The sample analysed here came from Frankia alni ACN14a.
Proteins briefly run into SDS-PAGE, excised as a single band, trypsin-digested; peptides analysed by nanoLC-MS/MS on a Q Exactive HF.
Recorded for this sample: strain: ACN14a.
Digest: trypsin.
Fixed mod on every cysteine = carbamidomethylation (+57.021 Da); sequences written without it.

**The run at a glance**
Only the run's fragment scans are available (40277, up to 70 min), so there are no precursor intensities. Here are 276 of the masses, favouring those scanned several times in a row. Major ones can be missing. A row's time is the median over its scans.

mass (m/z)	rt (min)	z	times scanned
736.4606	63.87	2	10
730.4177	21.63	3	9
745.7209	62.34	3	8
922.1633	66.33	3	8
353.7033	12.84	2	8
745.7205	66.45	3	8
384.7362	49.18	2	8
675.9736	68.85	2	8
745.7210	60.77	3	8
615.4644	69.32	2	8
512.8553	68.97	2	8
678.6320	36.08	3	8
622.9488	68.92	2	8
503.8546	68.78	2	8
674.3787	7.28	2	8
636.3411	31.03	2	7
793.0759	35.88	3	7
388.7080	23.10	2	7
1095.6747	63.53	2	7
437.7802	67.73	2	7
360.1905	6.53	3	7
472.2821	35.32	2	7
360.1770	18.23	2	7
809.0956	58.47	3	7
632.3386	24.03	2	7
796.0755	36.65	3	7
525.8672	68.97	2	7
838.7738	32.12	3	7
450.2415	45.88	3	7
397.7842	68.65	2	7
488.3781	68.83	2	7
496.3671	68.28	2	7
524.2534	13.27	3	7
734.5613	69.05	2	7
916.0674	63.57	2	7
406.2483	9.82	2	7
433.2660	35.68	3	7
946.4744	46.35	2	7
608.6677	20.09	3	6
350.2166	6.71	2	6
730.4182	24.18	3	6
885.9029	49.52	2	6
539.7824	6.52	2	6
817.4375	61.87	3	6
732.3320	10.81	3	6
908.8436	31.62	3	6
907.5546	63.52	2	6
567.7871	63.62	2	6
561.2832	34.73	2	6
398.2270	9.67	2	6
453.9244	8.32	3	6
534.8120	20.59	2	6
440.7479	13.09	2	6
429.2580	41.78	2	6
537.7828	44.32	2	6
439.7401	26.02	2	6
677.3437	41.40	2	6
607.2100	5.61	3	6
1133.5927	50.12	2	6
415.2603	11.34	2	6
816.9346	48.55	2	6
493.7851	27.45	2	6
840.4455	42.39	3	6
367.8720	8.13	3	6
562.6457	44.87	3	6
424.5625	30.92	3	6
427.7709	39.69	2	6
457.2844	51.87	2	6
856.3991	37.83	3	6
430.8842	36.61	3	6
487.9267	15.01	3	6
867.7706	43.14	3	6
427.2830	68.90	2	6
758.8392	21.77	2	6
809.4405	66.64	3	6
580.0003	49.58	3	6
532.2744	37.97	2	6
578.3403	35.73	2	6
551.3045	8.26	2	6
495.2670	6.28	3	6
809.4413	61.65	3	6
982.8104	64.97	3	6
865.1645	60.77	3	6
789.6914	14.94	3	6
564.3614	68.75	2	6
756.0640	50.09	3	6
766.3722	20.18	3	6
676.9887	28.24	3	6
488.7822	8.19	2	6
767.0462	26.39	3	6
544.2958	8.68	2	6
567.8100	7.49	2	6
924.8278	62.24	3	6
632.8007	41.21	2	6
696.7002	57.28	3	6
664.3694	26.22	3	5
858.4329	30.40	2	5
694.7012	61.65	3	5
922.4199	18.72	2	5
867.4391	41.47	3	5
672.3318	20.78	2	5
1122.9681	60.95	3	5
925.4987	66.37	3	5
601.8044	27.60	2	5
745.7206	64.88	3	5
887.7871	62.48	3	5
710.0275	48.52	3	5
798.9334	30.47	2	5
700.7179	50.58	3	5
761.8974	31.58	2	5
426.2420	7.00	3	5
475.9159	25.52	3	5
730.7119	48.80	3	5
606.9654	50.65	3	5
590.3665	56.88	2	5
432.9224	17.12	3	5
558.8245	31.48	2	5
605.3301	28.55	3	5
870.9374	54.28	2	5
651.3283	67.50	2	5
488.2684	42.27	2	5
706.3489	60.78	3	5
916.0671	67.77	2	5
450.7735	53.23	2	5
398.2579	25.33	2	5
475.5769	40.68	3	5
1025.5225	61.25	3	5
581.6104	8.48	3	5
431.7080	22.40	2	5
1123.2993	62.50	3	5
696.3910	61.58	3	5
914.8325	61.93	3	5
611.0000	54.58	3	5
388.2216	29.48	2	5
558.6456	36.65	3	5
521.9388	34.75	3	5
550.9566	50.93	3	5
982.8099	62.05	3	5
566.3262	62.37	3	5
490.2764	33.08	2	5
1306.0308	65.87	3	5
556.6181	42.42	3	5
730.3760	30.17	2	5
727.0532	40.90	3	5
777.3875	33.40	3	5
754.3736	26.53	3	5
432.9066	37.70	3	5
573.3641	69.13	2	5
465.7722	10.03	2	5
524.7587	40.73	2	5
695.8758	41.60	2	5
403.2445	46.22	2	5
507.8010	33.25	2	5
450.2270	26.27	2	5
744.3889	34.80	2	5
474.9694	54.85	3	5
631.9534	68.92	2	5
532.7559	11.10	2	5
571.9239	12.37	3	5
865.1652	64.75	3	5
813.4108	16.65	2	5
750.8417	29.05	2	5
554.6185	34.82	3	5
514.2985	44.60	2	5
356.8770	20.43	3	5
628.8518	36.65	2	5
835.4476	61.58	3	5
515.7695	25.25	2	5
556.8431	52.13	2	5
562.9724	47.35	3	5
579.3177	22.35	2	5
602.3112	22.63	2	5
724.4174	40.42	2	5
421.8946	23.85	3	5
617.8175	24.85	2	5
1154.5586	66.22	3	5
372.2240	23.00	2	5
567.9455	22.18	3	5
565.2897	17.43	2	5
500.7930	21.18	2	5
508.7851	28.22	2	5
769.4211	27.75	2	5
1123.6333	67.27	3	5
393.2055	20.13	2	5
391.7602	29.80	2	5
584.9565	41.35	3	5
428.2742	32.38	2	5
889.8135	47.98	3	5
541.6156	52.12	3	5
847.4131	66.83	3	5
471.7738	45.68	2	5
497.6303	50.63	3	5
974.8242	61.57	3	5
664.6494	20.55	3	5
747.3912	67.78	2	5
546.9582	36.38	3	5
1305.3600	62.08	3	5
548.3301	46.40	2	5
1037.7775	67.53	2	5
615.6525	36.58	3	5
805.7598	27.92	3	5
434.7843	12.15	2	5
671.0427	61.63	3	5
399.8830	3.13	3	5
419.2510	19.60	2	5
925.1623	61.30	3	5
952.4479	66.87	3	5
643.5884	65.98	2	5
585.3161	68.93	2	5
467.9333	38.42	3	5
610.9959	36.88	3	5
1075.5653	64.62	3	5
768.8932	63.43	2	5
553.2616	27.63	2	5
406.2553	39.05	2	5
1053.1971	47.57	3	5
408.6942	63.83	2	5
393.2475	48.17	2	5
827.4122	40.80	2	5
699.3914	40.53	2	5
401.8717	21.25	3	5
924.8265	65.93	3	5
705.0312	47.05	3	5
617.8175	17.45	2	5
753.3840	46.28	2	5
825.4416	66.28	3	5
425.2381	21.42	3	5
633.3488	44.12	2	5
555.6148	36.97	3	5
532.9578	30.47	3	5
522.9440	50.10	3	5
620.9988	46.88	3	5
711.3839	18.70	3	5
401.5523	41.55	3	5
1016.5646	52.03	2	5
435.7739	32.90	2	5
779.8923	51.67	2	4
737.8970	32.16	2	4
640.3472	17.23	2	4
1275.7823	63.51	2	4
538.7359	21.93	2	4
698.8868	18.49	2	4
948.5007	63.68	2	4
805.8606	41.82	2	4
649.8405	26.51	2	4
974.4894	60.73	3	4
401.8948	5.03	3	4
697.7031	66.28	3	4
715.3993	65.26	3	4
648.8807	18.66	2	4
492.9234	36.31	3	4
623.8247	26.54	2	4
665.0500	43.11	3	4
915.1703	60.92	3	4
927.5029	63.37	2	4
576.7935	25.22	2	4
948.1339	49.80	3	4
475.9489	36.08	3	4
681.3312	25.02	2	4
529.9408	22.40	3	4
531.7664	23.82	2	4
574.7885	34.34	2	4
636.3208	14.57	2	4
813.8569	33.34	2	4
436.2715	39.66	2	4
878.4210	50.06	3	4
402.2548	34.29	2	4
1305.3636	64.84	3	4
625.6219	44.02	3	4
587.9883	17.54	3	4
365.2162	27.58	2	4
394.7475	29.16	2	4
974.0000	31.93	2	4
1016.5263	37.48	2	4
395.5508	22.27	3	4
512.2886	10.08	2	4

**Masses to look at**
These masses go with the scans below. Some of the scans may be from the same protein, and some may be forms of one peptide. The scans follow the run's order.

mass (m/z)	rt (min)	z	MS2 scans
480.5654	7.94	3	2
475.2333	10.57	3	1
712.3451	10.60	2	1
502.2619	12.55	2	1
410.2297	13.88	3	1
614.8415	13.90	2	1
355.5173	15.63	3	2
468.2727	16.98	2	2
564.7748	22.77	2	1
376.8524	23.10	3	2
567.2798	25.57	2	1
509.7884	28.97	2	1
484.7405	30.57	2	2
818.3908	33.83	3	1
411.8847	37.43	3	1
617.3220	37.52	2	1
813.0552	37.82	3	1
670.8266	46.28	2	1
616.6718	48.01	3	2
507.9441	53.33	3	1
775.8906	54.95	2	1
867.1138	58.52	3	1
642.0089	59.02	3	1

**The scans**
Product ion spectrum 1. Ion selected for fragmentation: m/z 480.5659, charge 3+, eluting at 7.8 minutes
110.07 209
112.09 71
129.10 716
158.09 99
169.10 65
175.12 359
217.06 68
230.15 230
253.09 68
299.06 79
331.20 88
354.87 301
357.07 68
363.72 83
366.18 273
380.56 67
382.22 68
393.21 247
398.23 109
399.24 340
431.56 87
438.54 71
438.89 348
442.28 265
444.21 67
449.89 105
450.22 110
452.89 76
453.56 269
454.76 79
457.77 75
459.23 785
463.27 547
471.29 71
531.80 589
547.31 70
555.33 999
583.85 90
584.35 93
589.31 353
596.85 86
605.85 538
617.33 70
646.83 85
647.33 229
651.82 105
ID: M(+15.99)DDHQAAGRPAVR
Reliability: 0.99
Marked peaks: {"H immonium": 110.07, "R-17 immonium": 112.09, "y1-17": 158.09, "y1": 175.12, "y10^3": 354.87, "y7^2": 363.72, "y11^3": 393.21, "y8^2": 399.24, "y12^3": 431.56, "y4": 442.28, "precursor-64^3": 459.23, "y9^2": 463.27, "y10^2": 531.80, "y11^2": 589.31, "y12^2": 646.83}

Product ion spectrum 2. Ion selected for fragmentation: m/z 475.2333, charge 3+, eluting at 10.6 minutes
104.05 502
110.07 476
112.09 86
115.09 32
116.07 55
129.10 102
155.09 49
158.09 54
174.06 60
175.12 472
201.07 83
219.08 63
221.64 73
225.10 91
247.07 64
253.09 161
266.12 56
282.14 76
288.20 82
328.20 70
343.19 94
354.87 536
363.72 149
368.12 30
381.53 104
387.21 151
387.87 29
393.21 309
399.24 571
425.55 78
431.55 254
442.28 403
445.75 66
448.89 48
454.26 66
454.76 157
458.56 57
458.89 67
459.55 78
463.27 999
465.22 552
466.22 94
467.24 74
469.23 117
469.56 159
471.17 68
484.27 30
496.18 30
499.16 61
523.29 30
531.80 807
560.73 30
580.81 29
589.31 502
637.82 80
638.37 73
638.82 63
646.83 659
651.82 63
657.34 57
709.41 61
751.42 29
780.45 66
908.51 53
Compared with scan 1, this peptide measures about 16.00 Da lighter. Shared peaks include scan 1's y8^2, y9^2, y10^2, y10^3, y11^2, y11^3, y12^2 and y12^3.
ID: MDDHQAAGRPAVR
Reliability: 0.99
Marked peaks: {"M immonium": 104.05, "H immonium": 110.07, "R-17 immonium": 112.09, "y1-17": 158.09, "y1": 175.12, "a2": 219.08, "y4^2": 221.64, "int. DH-28": 225.10, "b2": 247.07, "int. DH": 253.09, "int. HQ": 266.12, "y6^2": 328.20, "y10^3": 354.87, "y7^2": 363.72, "int. DDH": 368.12, "y11^3": 393.21, "y8^2": 399.24, "y12^3": 431.55, "y4": 442.28, "y9-17^2": 454.76, "y9^2": 463.27, "precursor-18^3": 469.23, "precursor-17^3": 469.56, "a4": 471.17, "int. DDHQ": 496.18, "b4": 499.16, "y10-17^2": 523.29, "y10^2": 531.80, "y11^2": 589.31, "y12-18^2": 637.82, "y12^2": 646.83, "y7-17": 709.41, "y8-17": 780.45, "y9-17": 908.51}

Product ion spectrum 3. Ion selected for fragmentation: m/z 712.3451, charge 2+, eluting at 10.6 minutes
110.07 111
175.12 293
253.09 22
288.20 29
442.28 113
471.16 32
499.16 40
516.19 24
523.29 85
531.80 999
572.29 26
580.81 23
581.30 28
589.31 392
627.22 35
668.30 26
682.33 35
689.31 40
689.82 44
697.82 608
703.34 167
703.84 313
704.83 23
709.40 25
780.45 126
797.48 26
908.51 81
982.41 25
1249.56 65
The same neutral mass as scan 2, at another charge and at about the same time. The peaks in common include scan 2's b4, y1, y4, y10^2 and y11^2.
ID: MDDHQAAGRPAVR
Reliability: 0.99
Marked peaks: {"H immonium": 110.07, "y1": 175.12, "int. DH": 253.09, "y4": 442.28, "a4": 471.16, "b4": 499.16, "y10-17^2": 523.29, "y10^2": 531.80, "y11-17^2": 580.81, "y11-17^2 13C": 581.30, "y11^2": 589.31, "b5": 627.22, "precursor-18^2": 703.34, "precursor-17^2": 703.84, "y7-17": 709.40, "y8-17": 780.45, "y8": 797.48, "y9-17": 908.51, "b9": 982.41, "b12": 1249.56}

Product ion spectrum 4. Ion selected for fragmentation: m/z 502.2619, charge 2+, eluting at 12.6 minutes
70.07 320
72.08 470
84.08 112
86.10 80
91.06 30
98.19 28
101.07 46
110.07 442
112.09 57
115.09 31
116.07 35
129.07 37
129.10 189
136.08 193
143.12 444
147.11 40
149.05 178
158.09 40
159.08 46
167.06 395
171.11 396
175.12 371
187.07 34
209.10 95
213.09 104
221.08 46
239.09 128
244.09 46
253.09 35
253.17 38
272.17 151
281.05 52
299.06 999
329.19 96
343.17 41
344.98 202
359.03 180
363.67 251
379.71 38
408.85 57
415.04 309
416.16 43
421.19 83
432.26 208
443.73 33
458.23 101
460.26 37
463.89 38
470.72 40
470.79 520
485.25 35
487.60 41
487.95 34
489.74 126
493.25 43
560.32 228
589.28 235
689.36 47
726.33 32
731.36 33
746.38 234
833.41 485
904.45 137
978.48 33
ID: VASGEQGSLR
Reliability: 0.99
Marked peaks: {"V immonium": 72.08, "L/I immonium": 86.10, "Q immonium": 101.07, "R-17 immonium": 112.09, "a2": 143.12, "y1-17": 158.09, "b2": 171.11, "y1": 175.12, "y4": 432.26, "precursor-18^2": 493.25, "y5": 560.32, "y6": 689.36, "y7": 746.38, "y8": 833.41, "y9": 904.45}

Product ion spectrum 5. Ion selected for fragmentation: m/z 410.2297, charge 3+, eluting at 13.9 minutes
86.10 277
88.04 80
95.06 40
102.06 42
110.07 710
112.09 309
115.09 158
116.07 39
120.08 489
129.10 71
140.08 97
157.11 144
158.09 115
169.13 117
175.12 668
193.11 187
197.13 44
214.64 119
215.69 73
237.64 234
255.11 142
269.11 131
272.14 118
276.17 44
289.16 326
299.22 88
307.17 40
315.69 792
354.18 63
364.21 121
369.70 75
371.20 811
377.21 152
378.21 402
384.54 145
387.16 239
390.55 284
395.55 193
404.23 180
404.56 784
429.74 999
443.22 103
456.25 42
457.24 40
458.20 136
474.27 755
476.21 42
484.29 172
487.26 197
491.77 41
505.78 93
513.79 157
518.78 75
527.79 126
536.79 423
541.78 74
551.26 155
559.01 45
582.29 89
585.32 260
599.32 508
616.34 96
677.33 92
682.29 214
ID: RVDLDRPTTR
Reliability: 0.99
Marked peaks: {"L/I immonium": 86.10, "D immonium": 88.04, "R-17 immonium": 112.09, "b2-17^2": 120.08, "y1-18": 157.11, "y1-17": 158.09, "y1": 175.12, "y4^2": 237.64, "int. DR": 272.14, "y2": 276.17, "y5-17^2": 307.17, "y5^2": 315.69, "b3-17": 354.18, "b6-17^2": 369.70, "b3": 371.20, "y3": 377.21, "b6^2": 378.21, "precursor-18^3": 404.23, "precursor-17^3": 404.56, "y7^2": 429.74, "y4-18": 456.25, "y4-17": 457.24, "y4": 474.27, "b4": 484.29, "y8^2": 487.26, "b9-18^2": 518.78, "b9^2": 527.79, "y9^2": 536.79, "b5-17": 582.29, "b5": 599.32}

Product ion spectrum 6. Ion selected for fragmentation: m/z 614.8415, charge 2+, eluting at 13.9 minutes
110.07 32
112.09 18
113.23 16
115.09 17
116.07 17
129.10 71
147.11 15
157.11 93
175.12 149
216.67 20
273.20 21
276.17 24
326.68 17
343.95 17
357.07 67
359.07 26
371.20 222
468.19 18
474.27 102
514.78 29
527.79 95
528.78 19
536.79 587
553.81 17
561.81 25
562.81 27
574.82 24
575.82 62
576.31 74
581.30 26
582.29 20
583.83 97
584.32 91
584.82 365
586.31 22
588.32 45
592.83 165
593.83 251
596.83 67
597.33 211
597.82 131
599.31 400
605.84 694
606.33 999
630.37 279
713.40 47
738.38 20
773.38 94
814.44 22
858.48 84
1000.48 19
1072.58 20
Same neutral mass as scan 5, in a different charge state and at about the same time. Shared peaks include scan 5's b3, b5, b9^2, y1, y2, y4 and y9^2.
ID: RVDLDRPTTR
Reliability: 0.99
Marked peaks: {"R-17 immonium": 112.09, "y1-18": 157.11, "y1": 175.12, "y2": 276.17, "b3": 371.20, "y4": 474.27, "b9^2": 527.79, "y9^2": 536.79, "b5-18": 581.30, "b5-17": 582.29, "b5": 599.31, "precursor-18^2": 605.84, "precursor-17^2": 606.33, "y5": 630.37, "y7": 858.48, "y9": 1072.58}

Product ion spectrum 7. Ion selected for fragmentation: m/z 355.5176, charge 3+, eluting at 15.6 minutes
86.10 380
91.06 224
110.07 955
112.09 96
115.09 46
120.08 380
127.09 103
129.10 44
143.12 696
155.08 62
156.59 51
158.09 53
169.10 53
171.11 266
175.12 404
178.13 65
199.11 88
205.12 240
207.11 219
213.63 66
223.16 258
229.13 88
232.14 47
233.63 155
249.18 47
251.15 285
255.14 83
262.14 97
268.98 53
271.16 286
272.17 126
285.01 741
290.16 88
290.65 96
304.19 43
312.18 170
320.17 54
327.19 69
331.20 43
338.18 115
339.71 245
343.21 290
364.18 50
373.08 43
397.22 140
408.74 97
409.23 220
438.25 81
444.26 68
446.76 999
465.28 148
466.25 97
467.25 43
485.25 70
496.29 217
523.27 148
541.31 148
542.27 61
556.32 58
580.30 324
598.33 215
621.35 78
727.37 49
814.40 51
ID: HLSFGGGPHR
Reliability: 0.99
Marked peaks: {"L/I immonium": 86.10, "H immonium": 110.07, "R-17 immonium": 112.09, "F immonium": 120.08, "int. GP-28": 127.09, "int. GP": 155.08, "y2^2": 156.59, "y1-17": 158.09, "y1": 175.12, "y3^2": 205.12, "a2": 223.16, "y4^2": 233.63, "b2": 251.15, "y5^2": 262.14, "y6^2": 290.65, "y2": 312.18, "b3-18": 320.17, "b3": 338.18, "y7^2": 364.18, "y3": 409.23, "y4": 466.25, "b4-18": 467.25, "b4": 485.25, "y5": 523.27, "b5": 542.27, "y6": 580.30, "y7": 727.37, "y8": 814.40}

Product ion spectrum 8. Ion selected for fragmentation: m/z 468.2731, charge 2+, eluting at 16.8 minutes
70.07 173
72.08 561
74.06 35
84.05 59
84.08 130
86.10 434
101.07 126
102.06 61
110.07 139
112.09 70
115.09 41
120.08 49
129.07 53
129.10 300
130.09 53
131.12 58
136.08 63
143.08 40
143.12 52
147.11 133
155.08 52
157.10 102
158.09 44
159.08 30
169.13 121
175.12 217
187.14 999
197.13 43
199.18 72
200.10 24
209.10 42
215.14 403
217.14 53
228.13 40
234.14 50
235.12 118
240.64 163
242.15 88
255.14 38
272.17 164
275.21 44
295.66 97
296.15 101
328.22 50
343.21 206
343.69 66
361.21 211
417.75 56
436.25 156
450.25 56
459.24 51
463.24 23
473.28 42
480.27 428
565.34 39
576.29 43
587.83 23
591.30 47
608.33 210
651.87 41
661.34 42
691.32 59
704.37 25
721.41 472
ID: TILQHAPR
Reliability: 0.99
Marked peaks: {"P immonium": 70.07, "a1": 74.06, "Q-17 immonium": 84.05, "L/I immonium": 86.10, "Q immonium": 101.07, "H immonium": 110.07, "R-17 immonium": 112.09, "y1-17": 158.09, "y1": 175.12, "a2": 187.14, "b2-18": 197.13, "int. HA": 209.10, "b2": 215.14, "y4^2": 240.64, "int. LQ": 242.15, "y2-17": 255.14, "y2": 272.17, "y5-17^2": 296.15, "b3": 328.22, "y3": 343.21, "y6^2": 361.21, "y7^2": 417.75, "int. LQHA": 450.25, "y4-17": 463.24, "y4": 480.27, "y5-17": 591.30, "y5": 608.33, "y6": 721.41}

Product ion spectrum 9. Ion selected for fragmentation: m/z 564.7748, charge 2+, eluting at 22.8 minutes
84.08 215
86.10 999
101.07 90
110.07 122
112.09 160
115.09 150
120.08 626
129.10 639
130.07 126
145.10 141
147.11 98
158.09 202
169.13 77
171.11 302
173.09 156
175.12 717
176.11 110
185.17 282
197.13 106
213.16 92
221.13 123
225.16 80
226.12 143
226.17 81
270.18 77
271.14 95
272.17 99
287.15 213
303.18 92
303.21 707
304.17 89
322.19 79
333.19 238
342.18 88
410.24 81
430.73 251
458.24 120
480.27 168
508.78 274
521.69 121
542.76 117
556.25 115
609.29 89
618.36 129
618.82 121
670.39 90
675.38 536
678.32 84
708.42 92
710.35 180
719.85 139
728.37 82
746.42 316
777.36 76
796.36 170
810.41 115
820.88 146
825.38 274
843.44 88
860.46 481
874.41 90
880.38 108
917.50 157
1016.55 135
ID: FRDTFETGR
Reliability: 0.99
Marked peaks: {"R-17 immonium": 112.09, "F immonium": 120.08, "y1-17": 158.09, "y1": 175.12, "b2-17": 287.15, "b2": 304.17, "y3": 333.19, "y6": 710.35, "b6": 796.36, "y7": 825.38, "b7-17": 880.38}
Looks chimeric with: IGVNAGSLDKR, 2+, precursor 565.32. Ions: b2 171.11, b3 270.18, y2 303.21, y5 618.36, y6 675.38, y7 746.42, y8 860.46, y10 1016.55

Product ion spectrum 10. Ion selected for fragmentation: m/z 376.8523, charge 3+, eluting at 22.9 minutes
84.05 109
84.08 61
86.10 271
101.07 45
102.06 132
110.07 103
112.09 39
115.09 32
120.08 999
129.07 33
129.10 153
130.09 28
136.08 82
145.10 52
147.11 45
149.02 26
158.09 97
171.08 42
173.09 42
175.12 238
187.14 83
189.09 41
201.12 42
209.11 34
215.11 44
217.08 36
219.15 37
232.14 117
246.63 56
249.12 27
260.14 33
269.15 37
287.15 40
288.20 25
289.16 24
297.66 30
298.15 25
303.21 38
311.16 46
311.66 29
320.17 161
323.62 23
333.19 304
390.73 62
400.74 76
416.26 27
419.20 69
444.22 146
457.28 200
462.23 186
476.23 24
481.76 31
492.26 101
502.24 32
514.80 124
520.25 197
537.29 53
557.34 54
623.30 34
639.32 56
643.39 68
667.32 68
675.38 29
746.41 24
ID: FRDTFETGR
Reliability: 0.99
Marked peaks: {"E-18 immonium": 84.05, "E immonium": 102.06, "R-17 immonium": 112.09, "F immonium": 120.08, "y1-17": 158.09, "y1": 175.12, "int. DT-28": 189.09, "y2-17": 215.11, "int. DT": 217.08, "y2": 232.14, "int. TF": 249.12, "b2-17": 287.15, "y3": 333.19, "b3": 419.20, "y4-18": 444.22, "y4": 462.23, "a4": 492.26, "b4-18": 502.24, "b4": 520.25, "a5": 639.32, "b5": 667.32}

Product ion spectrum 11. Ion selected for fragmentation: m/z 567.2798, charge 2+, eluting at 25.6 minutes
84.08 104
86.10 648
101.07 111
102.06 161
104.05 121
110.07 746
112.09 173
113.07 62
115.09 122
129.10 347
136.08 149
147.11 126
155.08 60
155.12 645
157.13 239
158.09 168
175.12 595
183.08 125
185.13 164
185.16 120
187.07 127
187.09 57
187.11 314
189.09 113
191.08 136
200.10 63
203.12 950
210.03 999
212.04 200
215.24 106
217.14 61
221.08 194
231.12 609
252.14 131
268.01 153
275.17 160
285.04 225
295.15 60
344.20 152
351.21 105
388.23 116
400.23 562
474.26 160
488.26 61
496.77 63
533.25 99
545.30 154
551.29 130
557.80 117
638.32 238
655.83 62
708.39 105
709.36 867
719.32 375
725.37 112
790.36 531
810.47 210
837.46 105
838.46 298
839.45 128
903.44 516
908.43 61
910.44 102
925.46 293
ID: VMLAGEEEAGK
Reliability: 0.99
Marked peaks: {"K-17 immonium": 84.08, "L/I immonium": 86.10, "E immonium": 102.06, "M immonium": 104.05, "y1-18": 129.10, "y1": 147.11, "y2-17": 187.11, "a2": 203.12, "b2": 231.12, "y3": 275.17, "b3": 344.20, "y5": 533.25, "y7": 719.32, "y8": 790.36, "y9": 903.44}

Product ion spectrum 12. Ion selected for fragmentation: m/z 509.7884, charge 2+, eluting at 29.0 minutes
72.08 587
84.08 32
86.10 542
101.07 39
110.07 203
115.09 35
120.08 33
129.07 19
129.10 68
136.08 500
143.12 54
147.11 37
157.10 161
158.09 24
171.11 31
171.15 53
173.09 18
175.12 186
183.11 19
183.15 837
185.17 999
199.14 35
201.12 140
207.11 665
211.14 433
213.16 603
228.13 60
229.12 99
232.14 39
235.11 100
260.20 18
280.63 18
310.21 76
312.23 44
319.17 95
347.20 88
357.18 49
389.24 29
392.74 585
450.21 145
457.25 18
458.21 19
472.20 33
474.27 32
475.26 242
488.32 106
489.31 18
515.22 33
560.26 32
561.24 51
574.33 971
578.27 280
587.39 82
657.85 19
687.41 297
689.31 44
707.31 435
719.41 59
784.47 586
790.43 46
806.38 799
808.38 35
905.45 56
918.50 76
ID: AYPIVQTAR
Reliability: 0.99
Marked peaks: {"V immonium": 72.08, "L/I immonium": 86.10, "Q immonium": 101.07, "Y immonium": 136.08, "y1-17": 158.09, "int. TA": 173.09, "y1": 175.12, "int. PI-28": 183.15, "a2": 207.11, "int. PI": 211.14, "int. VQ": 228.13, "b2": 235.11, "int. PIV": 310.21, "y3": 347.20, "y7^2": 392.74, "y4-18": 457.25, "y8^2": 474.27, "y4": 475.26, "y5": 574.33, "y6": 687.41, "y7": 784.47}
Looks chimeric with: LVVEQMSGR, 2+, precursor 509.77. Ions: b2 213.16, y2 232.14, b3 312.23, y3 319.17, y4 450.21, y5 578.27, y6 707.31, y7 806.38, y8 905.45

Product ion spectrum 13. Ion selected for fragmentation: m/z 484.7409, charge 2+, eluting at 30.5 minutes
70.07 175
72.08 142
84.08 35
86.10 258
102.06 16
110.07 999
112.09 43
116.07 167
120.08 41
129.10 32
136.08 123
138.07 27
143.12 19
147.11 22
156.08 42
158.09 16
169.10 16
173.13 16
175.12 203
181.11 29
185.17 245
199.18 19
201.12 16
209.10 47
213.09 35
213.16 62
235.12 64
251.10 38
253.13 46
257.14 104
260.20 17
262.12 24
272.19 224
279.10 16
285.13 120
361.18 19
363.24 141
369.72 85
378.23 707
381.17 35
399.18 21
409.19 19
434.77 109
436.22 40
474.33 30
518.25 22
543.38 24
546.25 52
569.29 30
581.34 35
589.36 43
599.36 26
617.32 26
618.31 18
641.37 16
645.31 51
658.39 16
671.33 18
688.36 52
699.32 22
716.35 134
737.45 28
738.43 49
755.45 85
ID: HFNFVAHP
Reliability: 0.99
Marked peaks: {"P immonium": 70.07, "V immonium": 72.08, "H immonium": 110.07, "y1": 116.07, "F immonium": 120.08, "y2-18": 235.12, "y2": 253.13, "a2": 257.14, "b2": 285.13, "int. NFV": 361.18, "b3-18": 381.17, "b3": 399.18, "int. FNF": 409.19, "a4": 518.25, "b4": 546.25, "a5": 617.32, "b5": 645.31, "a6": 688.36, "b6-17": 699.32, "b6": 716.35}

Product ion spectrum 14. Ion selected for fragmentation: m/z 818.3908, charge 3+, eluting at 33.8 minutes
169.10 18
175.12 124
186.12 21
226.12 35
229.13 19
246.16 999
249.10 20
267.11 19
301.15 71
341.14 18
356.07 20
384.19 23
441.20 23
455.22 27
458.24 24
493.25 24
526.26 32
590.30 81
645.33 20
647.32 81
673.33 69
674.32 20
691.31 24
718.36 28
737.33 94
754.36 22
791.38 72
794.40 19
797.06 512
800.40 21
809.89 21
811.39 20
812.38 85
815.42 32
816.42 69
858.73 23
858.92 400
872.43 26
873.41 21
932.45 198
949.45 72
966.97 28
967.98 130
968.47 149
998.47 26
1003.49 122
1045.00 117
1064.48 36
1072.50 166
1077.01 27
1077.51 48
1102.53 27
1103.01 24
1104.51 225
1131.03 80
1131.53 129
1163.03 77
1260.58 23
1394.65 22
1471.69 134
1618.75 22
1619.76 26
ID: KGDM(+15.99)AAFPLSAAGRDEQAYPDAR
Reliability: 0.99
Marked peaks: {"b2-17": 169.10, "y1": 175.12, "b2": 186.12, "y2-17": 229.13, "y2": 246.16, "b3": 301.15, "b4-64": 384.19, "b5-64": 455.22, "y4": 458.24, "b6-64": 526.26, "b7-64": 673.33, "y6-18": 674.32, "b7": 737.33, "precursor-64^3": 797.06, "precursor-18^3": 812.38, "y16^2": 858.92, "y17^2": 932.45, "y18^2": 967.98, "b19^2": 998.47, "y19^2": 1003.49, "y20^2": 1077.01, "y20^2 13C": 1077.51, "b21^2": 1104.51, "b22-18^2": 1131.03, "b22-18^2 13C": 1131.53, "y22^2": 1163.03}

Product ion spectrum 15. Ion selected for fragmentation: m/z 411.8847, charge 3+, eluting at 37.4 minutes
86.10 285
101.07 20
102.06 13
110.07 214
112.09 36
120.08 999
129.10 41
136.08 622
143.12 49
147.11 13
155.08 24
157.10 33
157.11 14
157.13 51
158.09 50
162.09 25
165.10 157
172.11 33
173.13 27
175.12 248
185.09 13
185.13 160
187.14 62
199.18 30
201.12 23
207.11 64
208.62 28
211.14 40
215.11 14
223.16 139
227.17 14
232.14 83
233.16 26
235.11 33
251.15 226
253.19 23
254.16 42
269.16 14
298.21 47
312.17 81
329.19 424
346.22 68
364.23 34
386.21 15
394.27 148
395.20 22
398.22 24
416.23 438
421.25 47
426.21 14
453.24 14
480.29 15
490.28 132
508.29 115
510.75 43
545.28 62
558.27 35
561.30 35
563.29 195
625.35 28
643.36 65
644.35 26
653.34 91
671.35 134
ID: HLLGSYFSPGR
Reliability: 0.99
Marked peaks: {"L/I immonium": 86.10, "H immonium": 110.07, "R-17 immonium": 112.09, "F immonium": 120.08, "Y immonium": 136.08, "int. PG": 155.08, "int. SP-28": 157.10, "y1-18": 157.11, "y1-17": 158.09, "y3^2": 165.10, "y1": 175.12, "int. SP": 185.09, "int. LL-28": 199.18, "int. FS-28": 207.11, "y4^2": 208.62, "y2-17": 215.11, "a2": 223.16, "int. LL": 227.17, "y2": 232.14, "int. FS": 235.11, "b2": 251.15, "y3-17": 312.17, "y3": 329.19, "b3-18": 346.22, "b3": 364.23, "y4-18": 398.22, "y4": 416.23, "b4": 421.25, "a5": 480.29, "b5-18": 490.28, "b5": 508.29, "y5-18": 545.28, "y5": 563.29, "a6": 643.36, "b6-18": 653.34, "b6": 671.35}

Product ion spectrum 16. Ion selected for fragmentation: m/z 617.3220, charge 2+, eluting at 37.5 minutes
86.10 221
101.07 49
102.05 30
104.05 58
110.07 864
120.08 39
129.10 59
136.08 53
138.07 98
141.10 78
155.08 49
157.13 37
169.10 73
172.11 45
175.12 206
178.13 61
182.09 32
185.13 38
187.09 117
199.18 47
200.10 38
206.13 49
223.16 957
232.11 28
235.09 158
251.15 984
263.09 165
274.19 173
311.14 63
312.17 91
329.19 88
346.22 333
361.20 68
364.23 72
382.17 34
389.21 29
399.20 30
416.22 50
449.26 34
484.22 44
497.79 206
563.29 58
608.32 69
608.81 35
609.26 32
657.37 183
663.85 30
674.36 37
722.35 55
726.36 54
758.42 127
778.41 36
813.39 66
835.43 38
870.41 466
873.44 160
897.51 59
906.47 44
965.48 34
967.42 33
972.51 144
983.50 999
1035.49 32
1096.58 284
The same neutral mass as scan 15, at another charge and at about the same time. The peaks in common include that scan's b2, b3, y1, y3, y4 and y5.
ID: HLLGSYFSPGR
Reliability: 0.99
Marked peaks: {"L/I immonium": 86.10, "H immonium": 110.07, "F immonium": 120.08, "Y immonium": 136.08, "int. PG": 155.08, "y1": 175.12, "a2": 223.16, "b2": 251.15, "y3-17": 312.17, "y3": 329.19, "b3-18": 346.22, "b3": 364.23, "y4-17": 399.20, "y4": 416.22, "y5": 563.29, "precursor-18^2": 608.32, "precursor-17^2": 608.81, "y6": 726.36, "y7": 813.39, "y8": 870.41, "y9-18": 965.48, "y9": 983.50, "y10": 1096.58}

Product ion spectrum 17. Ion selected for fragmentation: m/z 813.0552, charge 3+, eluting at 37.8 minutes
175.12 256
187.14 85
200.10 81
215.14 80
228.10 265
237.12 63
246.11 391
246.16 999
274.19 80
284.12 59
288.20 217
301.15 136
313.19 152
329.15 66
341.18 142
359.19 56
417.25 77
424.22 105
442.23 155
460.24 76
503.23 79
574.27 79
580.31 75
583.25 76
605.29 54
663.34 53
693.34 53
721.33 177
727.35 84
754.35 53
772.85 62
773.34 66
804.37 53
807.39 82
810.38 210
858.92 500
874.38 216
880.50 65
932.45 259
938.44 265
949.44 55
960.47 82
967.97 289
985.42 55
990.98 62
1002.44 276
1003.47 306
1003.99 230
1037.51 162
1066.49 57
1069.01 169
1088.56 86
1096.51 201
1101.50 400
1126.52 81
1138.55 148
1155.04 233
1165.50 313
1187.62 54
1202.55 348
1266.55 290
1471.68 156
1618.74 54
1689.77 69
Relative to scan 14, this peptide measures about 16.01 Da lighter. Shared peaks include that scan's b3, y1, y2, y16^2, y17^2 and y18^2. Moved by the same mass, divided by the ion's charge: that scan's b7 to 721.33, b21^2 to 1096.51, y20^2 to 1069.01, y22^2 to 1155.04.
ID: KGDMAAFPLSAAGRDEQAYPDAR
Reliability: 0.99
Marked peaks: {"y1": 175.12, "int. QA": 200.10, "y2": 246.16, "b3-17": 284.12, "b3": 301.15, "int. EQA": 329.15, "b5": 503.23, "b6": 574.27, "a7": 693.34, "b7": 721.33, "y15^2": 810.38, "y16^2": 858.92, "y17^2": 932.45, "y8": 949.44, "y18^2": 967.97, "y20^2": 1069.01, "b21^2": 1096.51, "y21^2": 1126.52, "y22^2": 1155.04, "y10-18": 1202.55, "b15-17": 1471.68}

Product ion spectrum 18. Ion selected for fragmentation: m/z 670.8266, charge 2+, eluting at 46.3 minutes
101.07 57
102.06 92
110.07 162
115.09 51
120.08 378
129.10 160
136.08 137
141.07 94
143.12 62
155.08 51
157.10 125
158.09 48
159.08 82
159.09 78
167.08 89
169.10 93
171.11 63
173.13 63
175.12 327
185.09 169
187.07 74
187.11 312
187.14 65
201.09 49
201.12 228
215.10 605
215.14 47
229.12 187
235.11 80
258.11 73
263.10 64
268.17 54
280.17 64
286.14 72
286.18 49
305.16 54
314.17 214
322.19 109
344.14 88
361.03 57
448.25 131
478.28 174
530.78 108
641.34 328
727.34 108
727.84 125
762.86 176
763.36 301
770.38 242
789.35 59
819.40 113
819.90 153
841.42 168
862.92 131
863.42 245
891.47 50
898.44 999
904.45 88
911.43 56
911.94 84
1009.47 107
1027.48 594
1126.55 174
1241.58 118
ID: VDVEGAEYGVFR
Reliability: 0.99
Marked peaks: {"E immonium": 102.06, "F immonium": 120.08, "int. GV-28": 129.10, "Y immonium": 136.08, "int. GV": 157.10, "y1-17": 158.09, "int. EG-28": 159.08, "y1": 175.12, "int. EG": 187.07, "a2": 187.11, "int. AE": 201.09, "int. VE-28": 201.12, "b2": 215.10, "int. VE": 229.12, "int. EGA": 258.11, "int. VEG": 286.14, "a3": 286.18, "y2-17": 305.16, "b3": 314.17, "y2": 322.19, "int. DVE": 344.14, "y4": 478.28, "y5": 641.34, "y6": 770.38, "y7": 841.42, "y8": 898.44, "y9-18": 1009.47, "y9": 1027.48, "y10": 1126.55, "y11": 1241.58}

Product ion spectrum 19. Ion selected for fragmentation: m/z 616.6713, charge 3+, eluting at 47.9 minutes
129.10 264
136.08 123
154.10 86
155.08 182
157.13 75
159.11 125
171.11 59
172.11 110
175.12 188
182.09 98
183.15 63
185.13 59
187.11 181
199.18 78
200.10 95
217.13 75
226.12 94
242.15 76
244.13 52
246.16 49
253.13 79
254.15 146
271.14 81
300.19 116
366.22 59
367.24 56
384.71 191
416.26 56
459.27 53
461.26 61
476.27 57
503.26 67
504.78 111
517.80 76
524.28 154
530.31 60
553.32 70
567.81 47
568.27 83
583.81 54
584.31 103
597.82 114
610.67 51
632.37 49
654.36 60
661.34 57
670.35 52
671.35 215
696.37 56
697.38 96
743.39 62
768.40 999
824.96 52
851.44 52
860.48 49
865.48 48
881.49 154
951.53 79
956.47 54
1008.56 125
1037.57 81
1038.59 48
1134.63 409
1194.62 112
ID: QAALSDKPGVLPFSYVR
Reliability: 0.99
Marked peaks: {"Y immonium": 136.08, "int. PG": 155.08, "int. AL-28": 157.13, "a2": 172.11, "y1": 175.12, "b2-18": 182.09, "int. AL": 185.13, "b2": 200.10, "int. DK": 244.13, "b3-18": 253.13, "int. PGV": 254.15, "b3": 271.14, "b4-18": 366.22, "y6^2": 384.71, "y4": 524.28, "y10^2": 567.81, "b6-18": 568.27, "precursor-18^3": 610.67, "b13-17^2": 654.36, "y5": 671.35, "b7-18": 696.37, "b14-18^2": 697.38, "y6": 768.40, "y15^2": 824.96, "y16^2": 860.48, "y7": 881.49, "y9": 1037.57, "y10": 1134.63}

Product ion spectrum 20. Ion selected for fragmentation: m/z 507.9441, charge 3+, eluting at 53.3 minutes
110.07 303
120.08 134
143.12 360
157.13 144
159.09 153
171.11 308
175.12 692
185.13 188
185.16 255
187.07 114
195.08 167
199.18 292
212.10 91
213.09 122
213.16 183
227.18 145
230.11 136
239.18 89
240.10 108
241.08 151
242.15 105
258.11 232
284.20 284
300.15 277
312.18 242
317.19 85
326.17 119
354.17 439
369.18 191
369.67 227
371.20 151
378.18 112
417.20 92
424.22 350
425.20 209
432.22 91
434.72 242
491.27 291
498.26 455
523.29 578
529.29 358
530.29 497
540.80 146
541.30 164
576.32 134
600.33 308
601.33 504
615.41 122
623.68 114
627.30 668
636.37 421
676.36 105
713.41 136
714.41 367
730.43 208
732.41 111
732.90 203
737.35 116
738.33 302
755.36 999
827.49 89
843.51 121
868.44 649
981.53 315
ID: QELAVLLQEWHR
Reliability: 0.99
Marked peaks: {"H immonium": 110.07, "int. AV-28": 143.12, "int. LA-28": 157.13, "W immonium": 159.09, "int. AV": 171.11, "y1": 175.12, "int. LA": 185.13, "int. VL-28": 185.16, "int. LL-28": 199.18, "int. VL": 213.16, "int. LL": 227.18, "a2": 230.11, "b2-18": 240.10, "b2-17": 241.08, "int. LQ": 242.15, "b2": 258.11, "int. LAV": 284.20, "y2": 312.18, "b3-17": 354.17, "y5-18^2": 369.18, "y5-17^2": 369.67, "b3": 371.20, "y5^2": 378.18, "b4-18": 424.22, "b4-17": 425.20, "y6^2": 434.72, "y7^2": 491.27, "y3": 498.26, "b5-18": 523.29, "y8^2": 540.80, "b5": 541.30, "y9^2": 576.32, "y4": 627.30, "b6-18": 636.37, "y5-18": 737.35, "y5-17": 738.33, "y5": 755.36, "y6": 868.44, "y7": 981.53}
Looks chimeric with: ADLLAPWAR, 2+, precursor 506.78. Ions: b2 187.07, b3 300.15, y4 529.29, y5 600.33, y6 713.41

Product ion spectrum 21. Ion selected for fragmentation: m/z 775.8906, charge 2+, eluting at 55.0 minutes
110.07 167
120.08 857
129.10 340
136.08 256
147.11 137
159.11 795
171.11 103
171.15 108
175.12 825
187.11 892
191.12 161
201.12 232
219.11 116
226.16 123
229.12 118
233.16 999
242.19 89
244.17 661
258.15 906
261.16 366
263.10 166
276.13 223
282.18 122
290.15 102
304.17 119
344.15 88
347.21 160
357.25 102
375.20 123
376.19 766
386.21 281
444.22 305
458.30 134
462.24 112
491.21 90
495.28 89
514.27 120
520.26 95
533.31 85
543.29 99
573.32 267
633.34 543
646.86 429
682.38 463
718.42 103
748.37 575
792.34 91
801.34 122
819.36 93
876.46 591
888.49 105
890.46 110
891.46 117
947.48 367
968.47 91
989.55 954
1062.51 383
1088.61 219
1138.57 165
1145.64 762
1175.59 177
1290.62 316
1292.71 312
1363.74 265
ID: IFDLDGDGPYTLPK
Reliability: 0.99
Marked peaks: {"F immonium": 120.08, "y1-18": 129.10, "Y immonium": 136.08, "y1": 147.11, "y2-18": 226.16, "a2": 233.16, "y2": 244.17, "b2": 261.16, "y3": 357.25, "b3": 376.19, "y4": 458.30, "int. FDLD": 491.21, "y8": 890.46, "y8 13C": 891.46, "y9": 947.48, "y10": 1062.51, "y11": 1175.59, "y12": 1290.62}
Looks chimeric with: SVAFGVLKDLMVDR, 2+, precursor 775.42. Ions: y1 175.12, b2 187.11, b3 258.15, y2 290.15, b5 462.24, y4 520.26, y5 633.34, y6 748.37, y7 876.46, y8 989.55, y9 1088.61, y10 1145.64, y11 1292.71, y12 1363.74

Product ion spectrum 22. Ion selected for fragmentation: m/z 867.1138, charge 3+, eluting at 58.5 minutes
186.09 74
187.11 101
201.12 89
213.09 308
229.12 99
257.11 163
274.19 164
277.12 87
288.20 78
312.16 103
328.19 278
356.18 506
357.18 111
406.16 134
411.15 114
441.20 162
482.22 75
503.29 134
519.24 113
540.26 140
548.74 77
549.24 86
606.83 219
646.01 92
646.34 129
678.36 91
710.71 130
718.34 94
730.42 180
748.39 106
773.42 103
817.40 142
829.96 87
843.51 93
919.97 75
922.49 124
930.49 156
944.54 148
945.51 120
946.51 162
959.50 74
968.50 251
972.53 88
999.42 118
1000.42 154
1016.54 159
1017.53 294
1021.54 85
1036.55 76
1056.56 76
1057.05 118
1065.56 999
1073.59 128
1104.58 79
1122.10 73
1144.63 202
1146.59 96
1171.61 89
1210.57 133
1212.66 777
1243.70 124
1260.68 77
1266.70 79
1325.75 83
ID: ESPDVEVIFEELPVEDQIDKLR
Reliability: 0.90
Marked peaks: {"y2": 288.20, "b4-18": 411.15, "y10^2": 606.83, "y15^2": 922.49, "y8": 1016.54, "y17^2": 1036.55, "y10": 1212.66, "y11": 1325.75}

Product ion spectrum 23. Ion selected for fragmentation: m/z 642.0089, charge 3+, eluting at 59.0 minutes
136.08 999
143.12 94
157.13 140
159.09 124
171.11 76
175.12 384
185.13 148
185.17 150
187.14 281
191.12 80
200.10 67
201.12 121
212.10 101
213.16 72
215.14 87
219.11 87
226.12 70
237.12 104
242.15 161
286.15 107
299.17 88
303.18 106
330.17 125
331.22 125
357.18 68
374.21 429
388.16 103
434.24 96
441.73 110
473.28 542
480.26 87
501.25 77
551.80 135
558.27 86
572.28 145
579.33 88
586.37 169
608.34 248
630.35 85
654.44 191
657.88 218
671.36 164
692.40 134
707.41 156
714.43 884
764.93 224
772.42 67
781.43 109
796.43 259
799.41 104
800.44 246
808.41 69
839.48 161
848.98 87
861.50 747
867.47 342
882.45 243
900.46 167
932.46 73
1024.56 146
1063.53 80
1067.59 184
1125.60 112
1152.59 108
ID: LAGMQAVQTYFAGLVAQR
Reliability: 0.99
Marked peaks: {"Y immonium": 136.08, "int. AV-28": 143.12, "a2": 157.13, "int. AV": 171.11, "y1": 175.12, "b2": 185.13, "int. LV-28": 185.17, "int. FA-28": 191.12, "int. QA": 200.10, "int. LV": 213.16, "int. FA": 219.11, "b3": 242.15, "int. QAV": 299.17, "y2": 303.18, "y3": 374.21, "int. AGMQ": 388.16, "y4": 473.28, "b5": 501.25, "b6": 572.28, "y5": 586.37, "b7": 671.36, "y7": 714.43, "b8": 799.41, "y8": 861.50, "b9-18": 882.45, "b9": 900.46, "y9": 1024.56, "b10": 1063.53, "y10": 1125.60}
Looks chimeric with: TIDIFLVGTFR, 2+, precursor 641.36. Ions: b2 215.14, b3 330.17, y4 480.26, y5 579.33, y7 839.48, y9 1067.59

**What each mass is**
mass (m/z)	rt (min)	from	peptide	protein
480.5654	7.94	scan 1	M(+15.99)DDHQAAGRPAVR	Cytochrome P450 (Q0RIB5)
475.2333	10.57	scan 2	MDDHQAAGRPAVR	Cytochrome P450 (Q0RIB5)
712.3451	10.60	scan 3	MDDHQAAGRPAVR	Cytochrome P450 (Q0RIB5)
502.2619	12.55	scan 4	VASGEQGSLR	HTH lysR-type domain-containing protein (Q0RL92)
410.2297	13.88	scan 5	RVDLDRPTTR	Cytochrome P450 (Q0RIB5)
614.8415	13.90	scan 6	RVDLDRPTTR	Cytochrome P450 (Q0RIB5)
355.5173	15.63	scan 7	HLSFGGGPHR	Cytochrome P450 (Q0RIB5)
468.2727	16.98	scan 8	TILQHAPR	Methyltransferase FkbM domain-containing protein (Q0RBX4)
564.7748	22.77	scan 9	FRDTFETGR	Methyltransferase FkbM domain-containing protein (Q0RBX4)
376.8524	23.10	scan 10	FRDTFETGR	Methyltransferase FkbM domain-containing protein (Q0RBX4)
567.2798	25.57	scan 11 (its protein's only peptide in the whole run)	VMLAGEEEAGK	Cytochrome P450-SU1 (P450-CVA1) (CYP105A1) (Q0RIE2) (rests on one peptide)
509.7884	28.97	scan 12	AYPIVQTAR	Cytochrome P450 (Q0RIB5)
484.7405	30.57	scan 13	HFNFVAHP	Methyltransferase FkbM domain-containing protein (Q0RBX4)
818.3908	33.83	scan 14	KGDM(+15.99)AAFPLSAAGRDEQAYPDAR	Cytochrome P450 (Q0RIB5)
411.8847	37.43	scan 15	HLLGSYFSPGR	Cytochrome P450 (Q0RIB5)
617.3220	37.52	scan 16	HLLGSYFSPGR	Cytochrome P450 (Q0RIB5)
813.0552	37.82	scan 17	KGDMAAFPLSAAGRDEQAYPDAR	Cytochrome P450 (Q0RIB5)
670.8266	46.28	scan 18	VDVEGAEYGVFR	Methyltransferase FkbM domain-containing protein (Q0RBX4)
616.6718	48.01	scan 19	QAALSDKPGVLPFSYVR	Methyltransferase FkbM domain-containing protein (Q0RBX4)
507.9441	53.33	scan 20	QELAVLLQEWHR	Cytochrome P450 (Q0RIB5)
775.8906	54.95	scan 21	IFDLDGDGPYTLPK	Methyltransferase FkbM domain-containing protein (Q0RBX4)
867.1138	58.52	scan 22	ESPDVEVIFEELPVEDQIDKLR	HTH lysR-type domain-containing protein (Q0RL92)
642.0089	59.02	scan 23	LAGMQAVQTYFAGLVAQR	Cytochrome P450 (Q0RIB5)

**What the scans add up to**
- Scans 1, 2, 3, 5, 6, 7, 12, 14, 15, 16, 17, 20 and 23: 8 peptides of Cytochrome P450 (FRAAL4113, Q0RIB5). These scans cover residues 19-31, 88-98, 174-191, 274-282, 297-339 and 348-359 of its 389 residues.
- Scans 4 and 22: 2 peptides of HTH lysR-type domain-containing protein (FRAAL3069, Q0RL92). These scans cover residues 92-101 and 123-144 of its 313 residues.
- Scans 8, 9, 10, 13, 18, 19 and 21: 6 peptides of Methyltransferase FkbM domain-containing protein (FRAAL6433, Q0RBX4). These scans cover residues 55-62, 89-105, 148-159 and 202-232 of its 232 residues.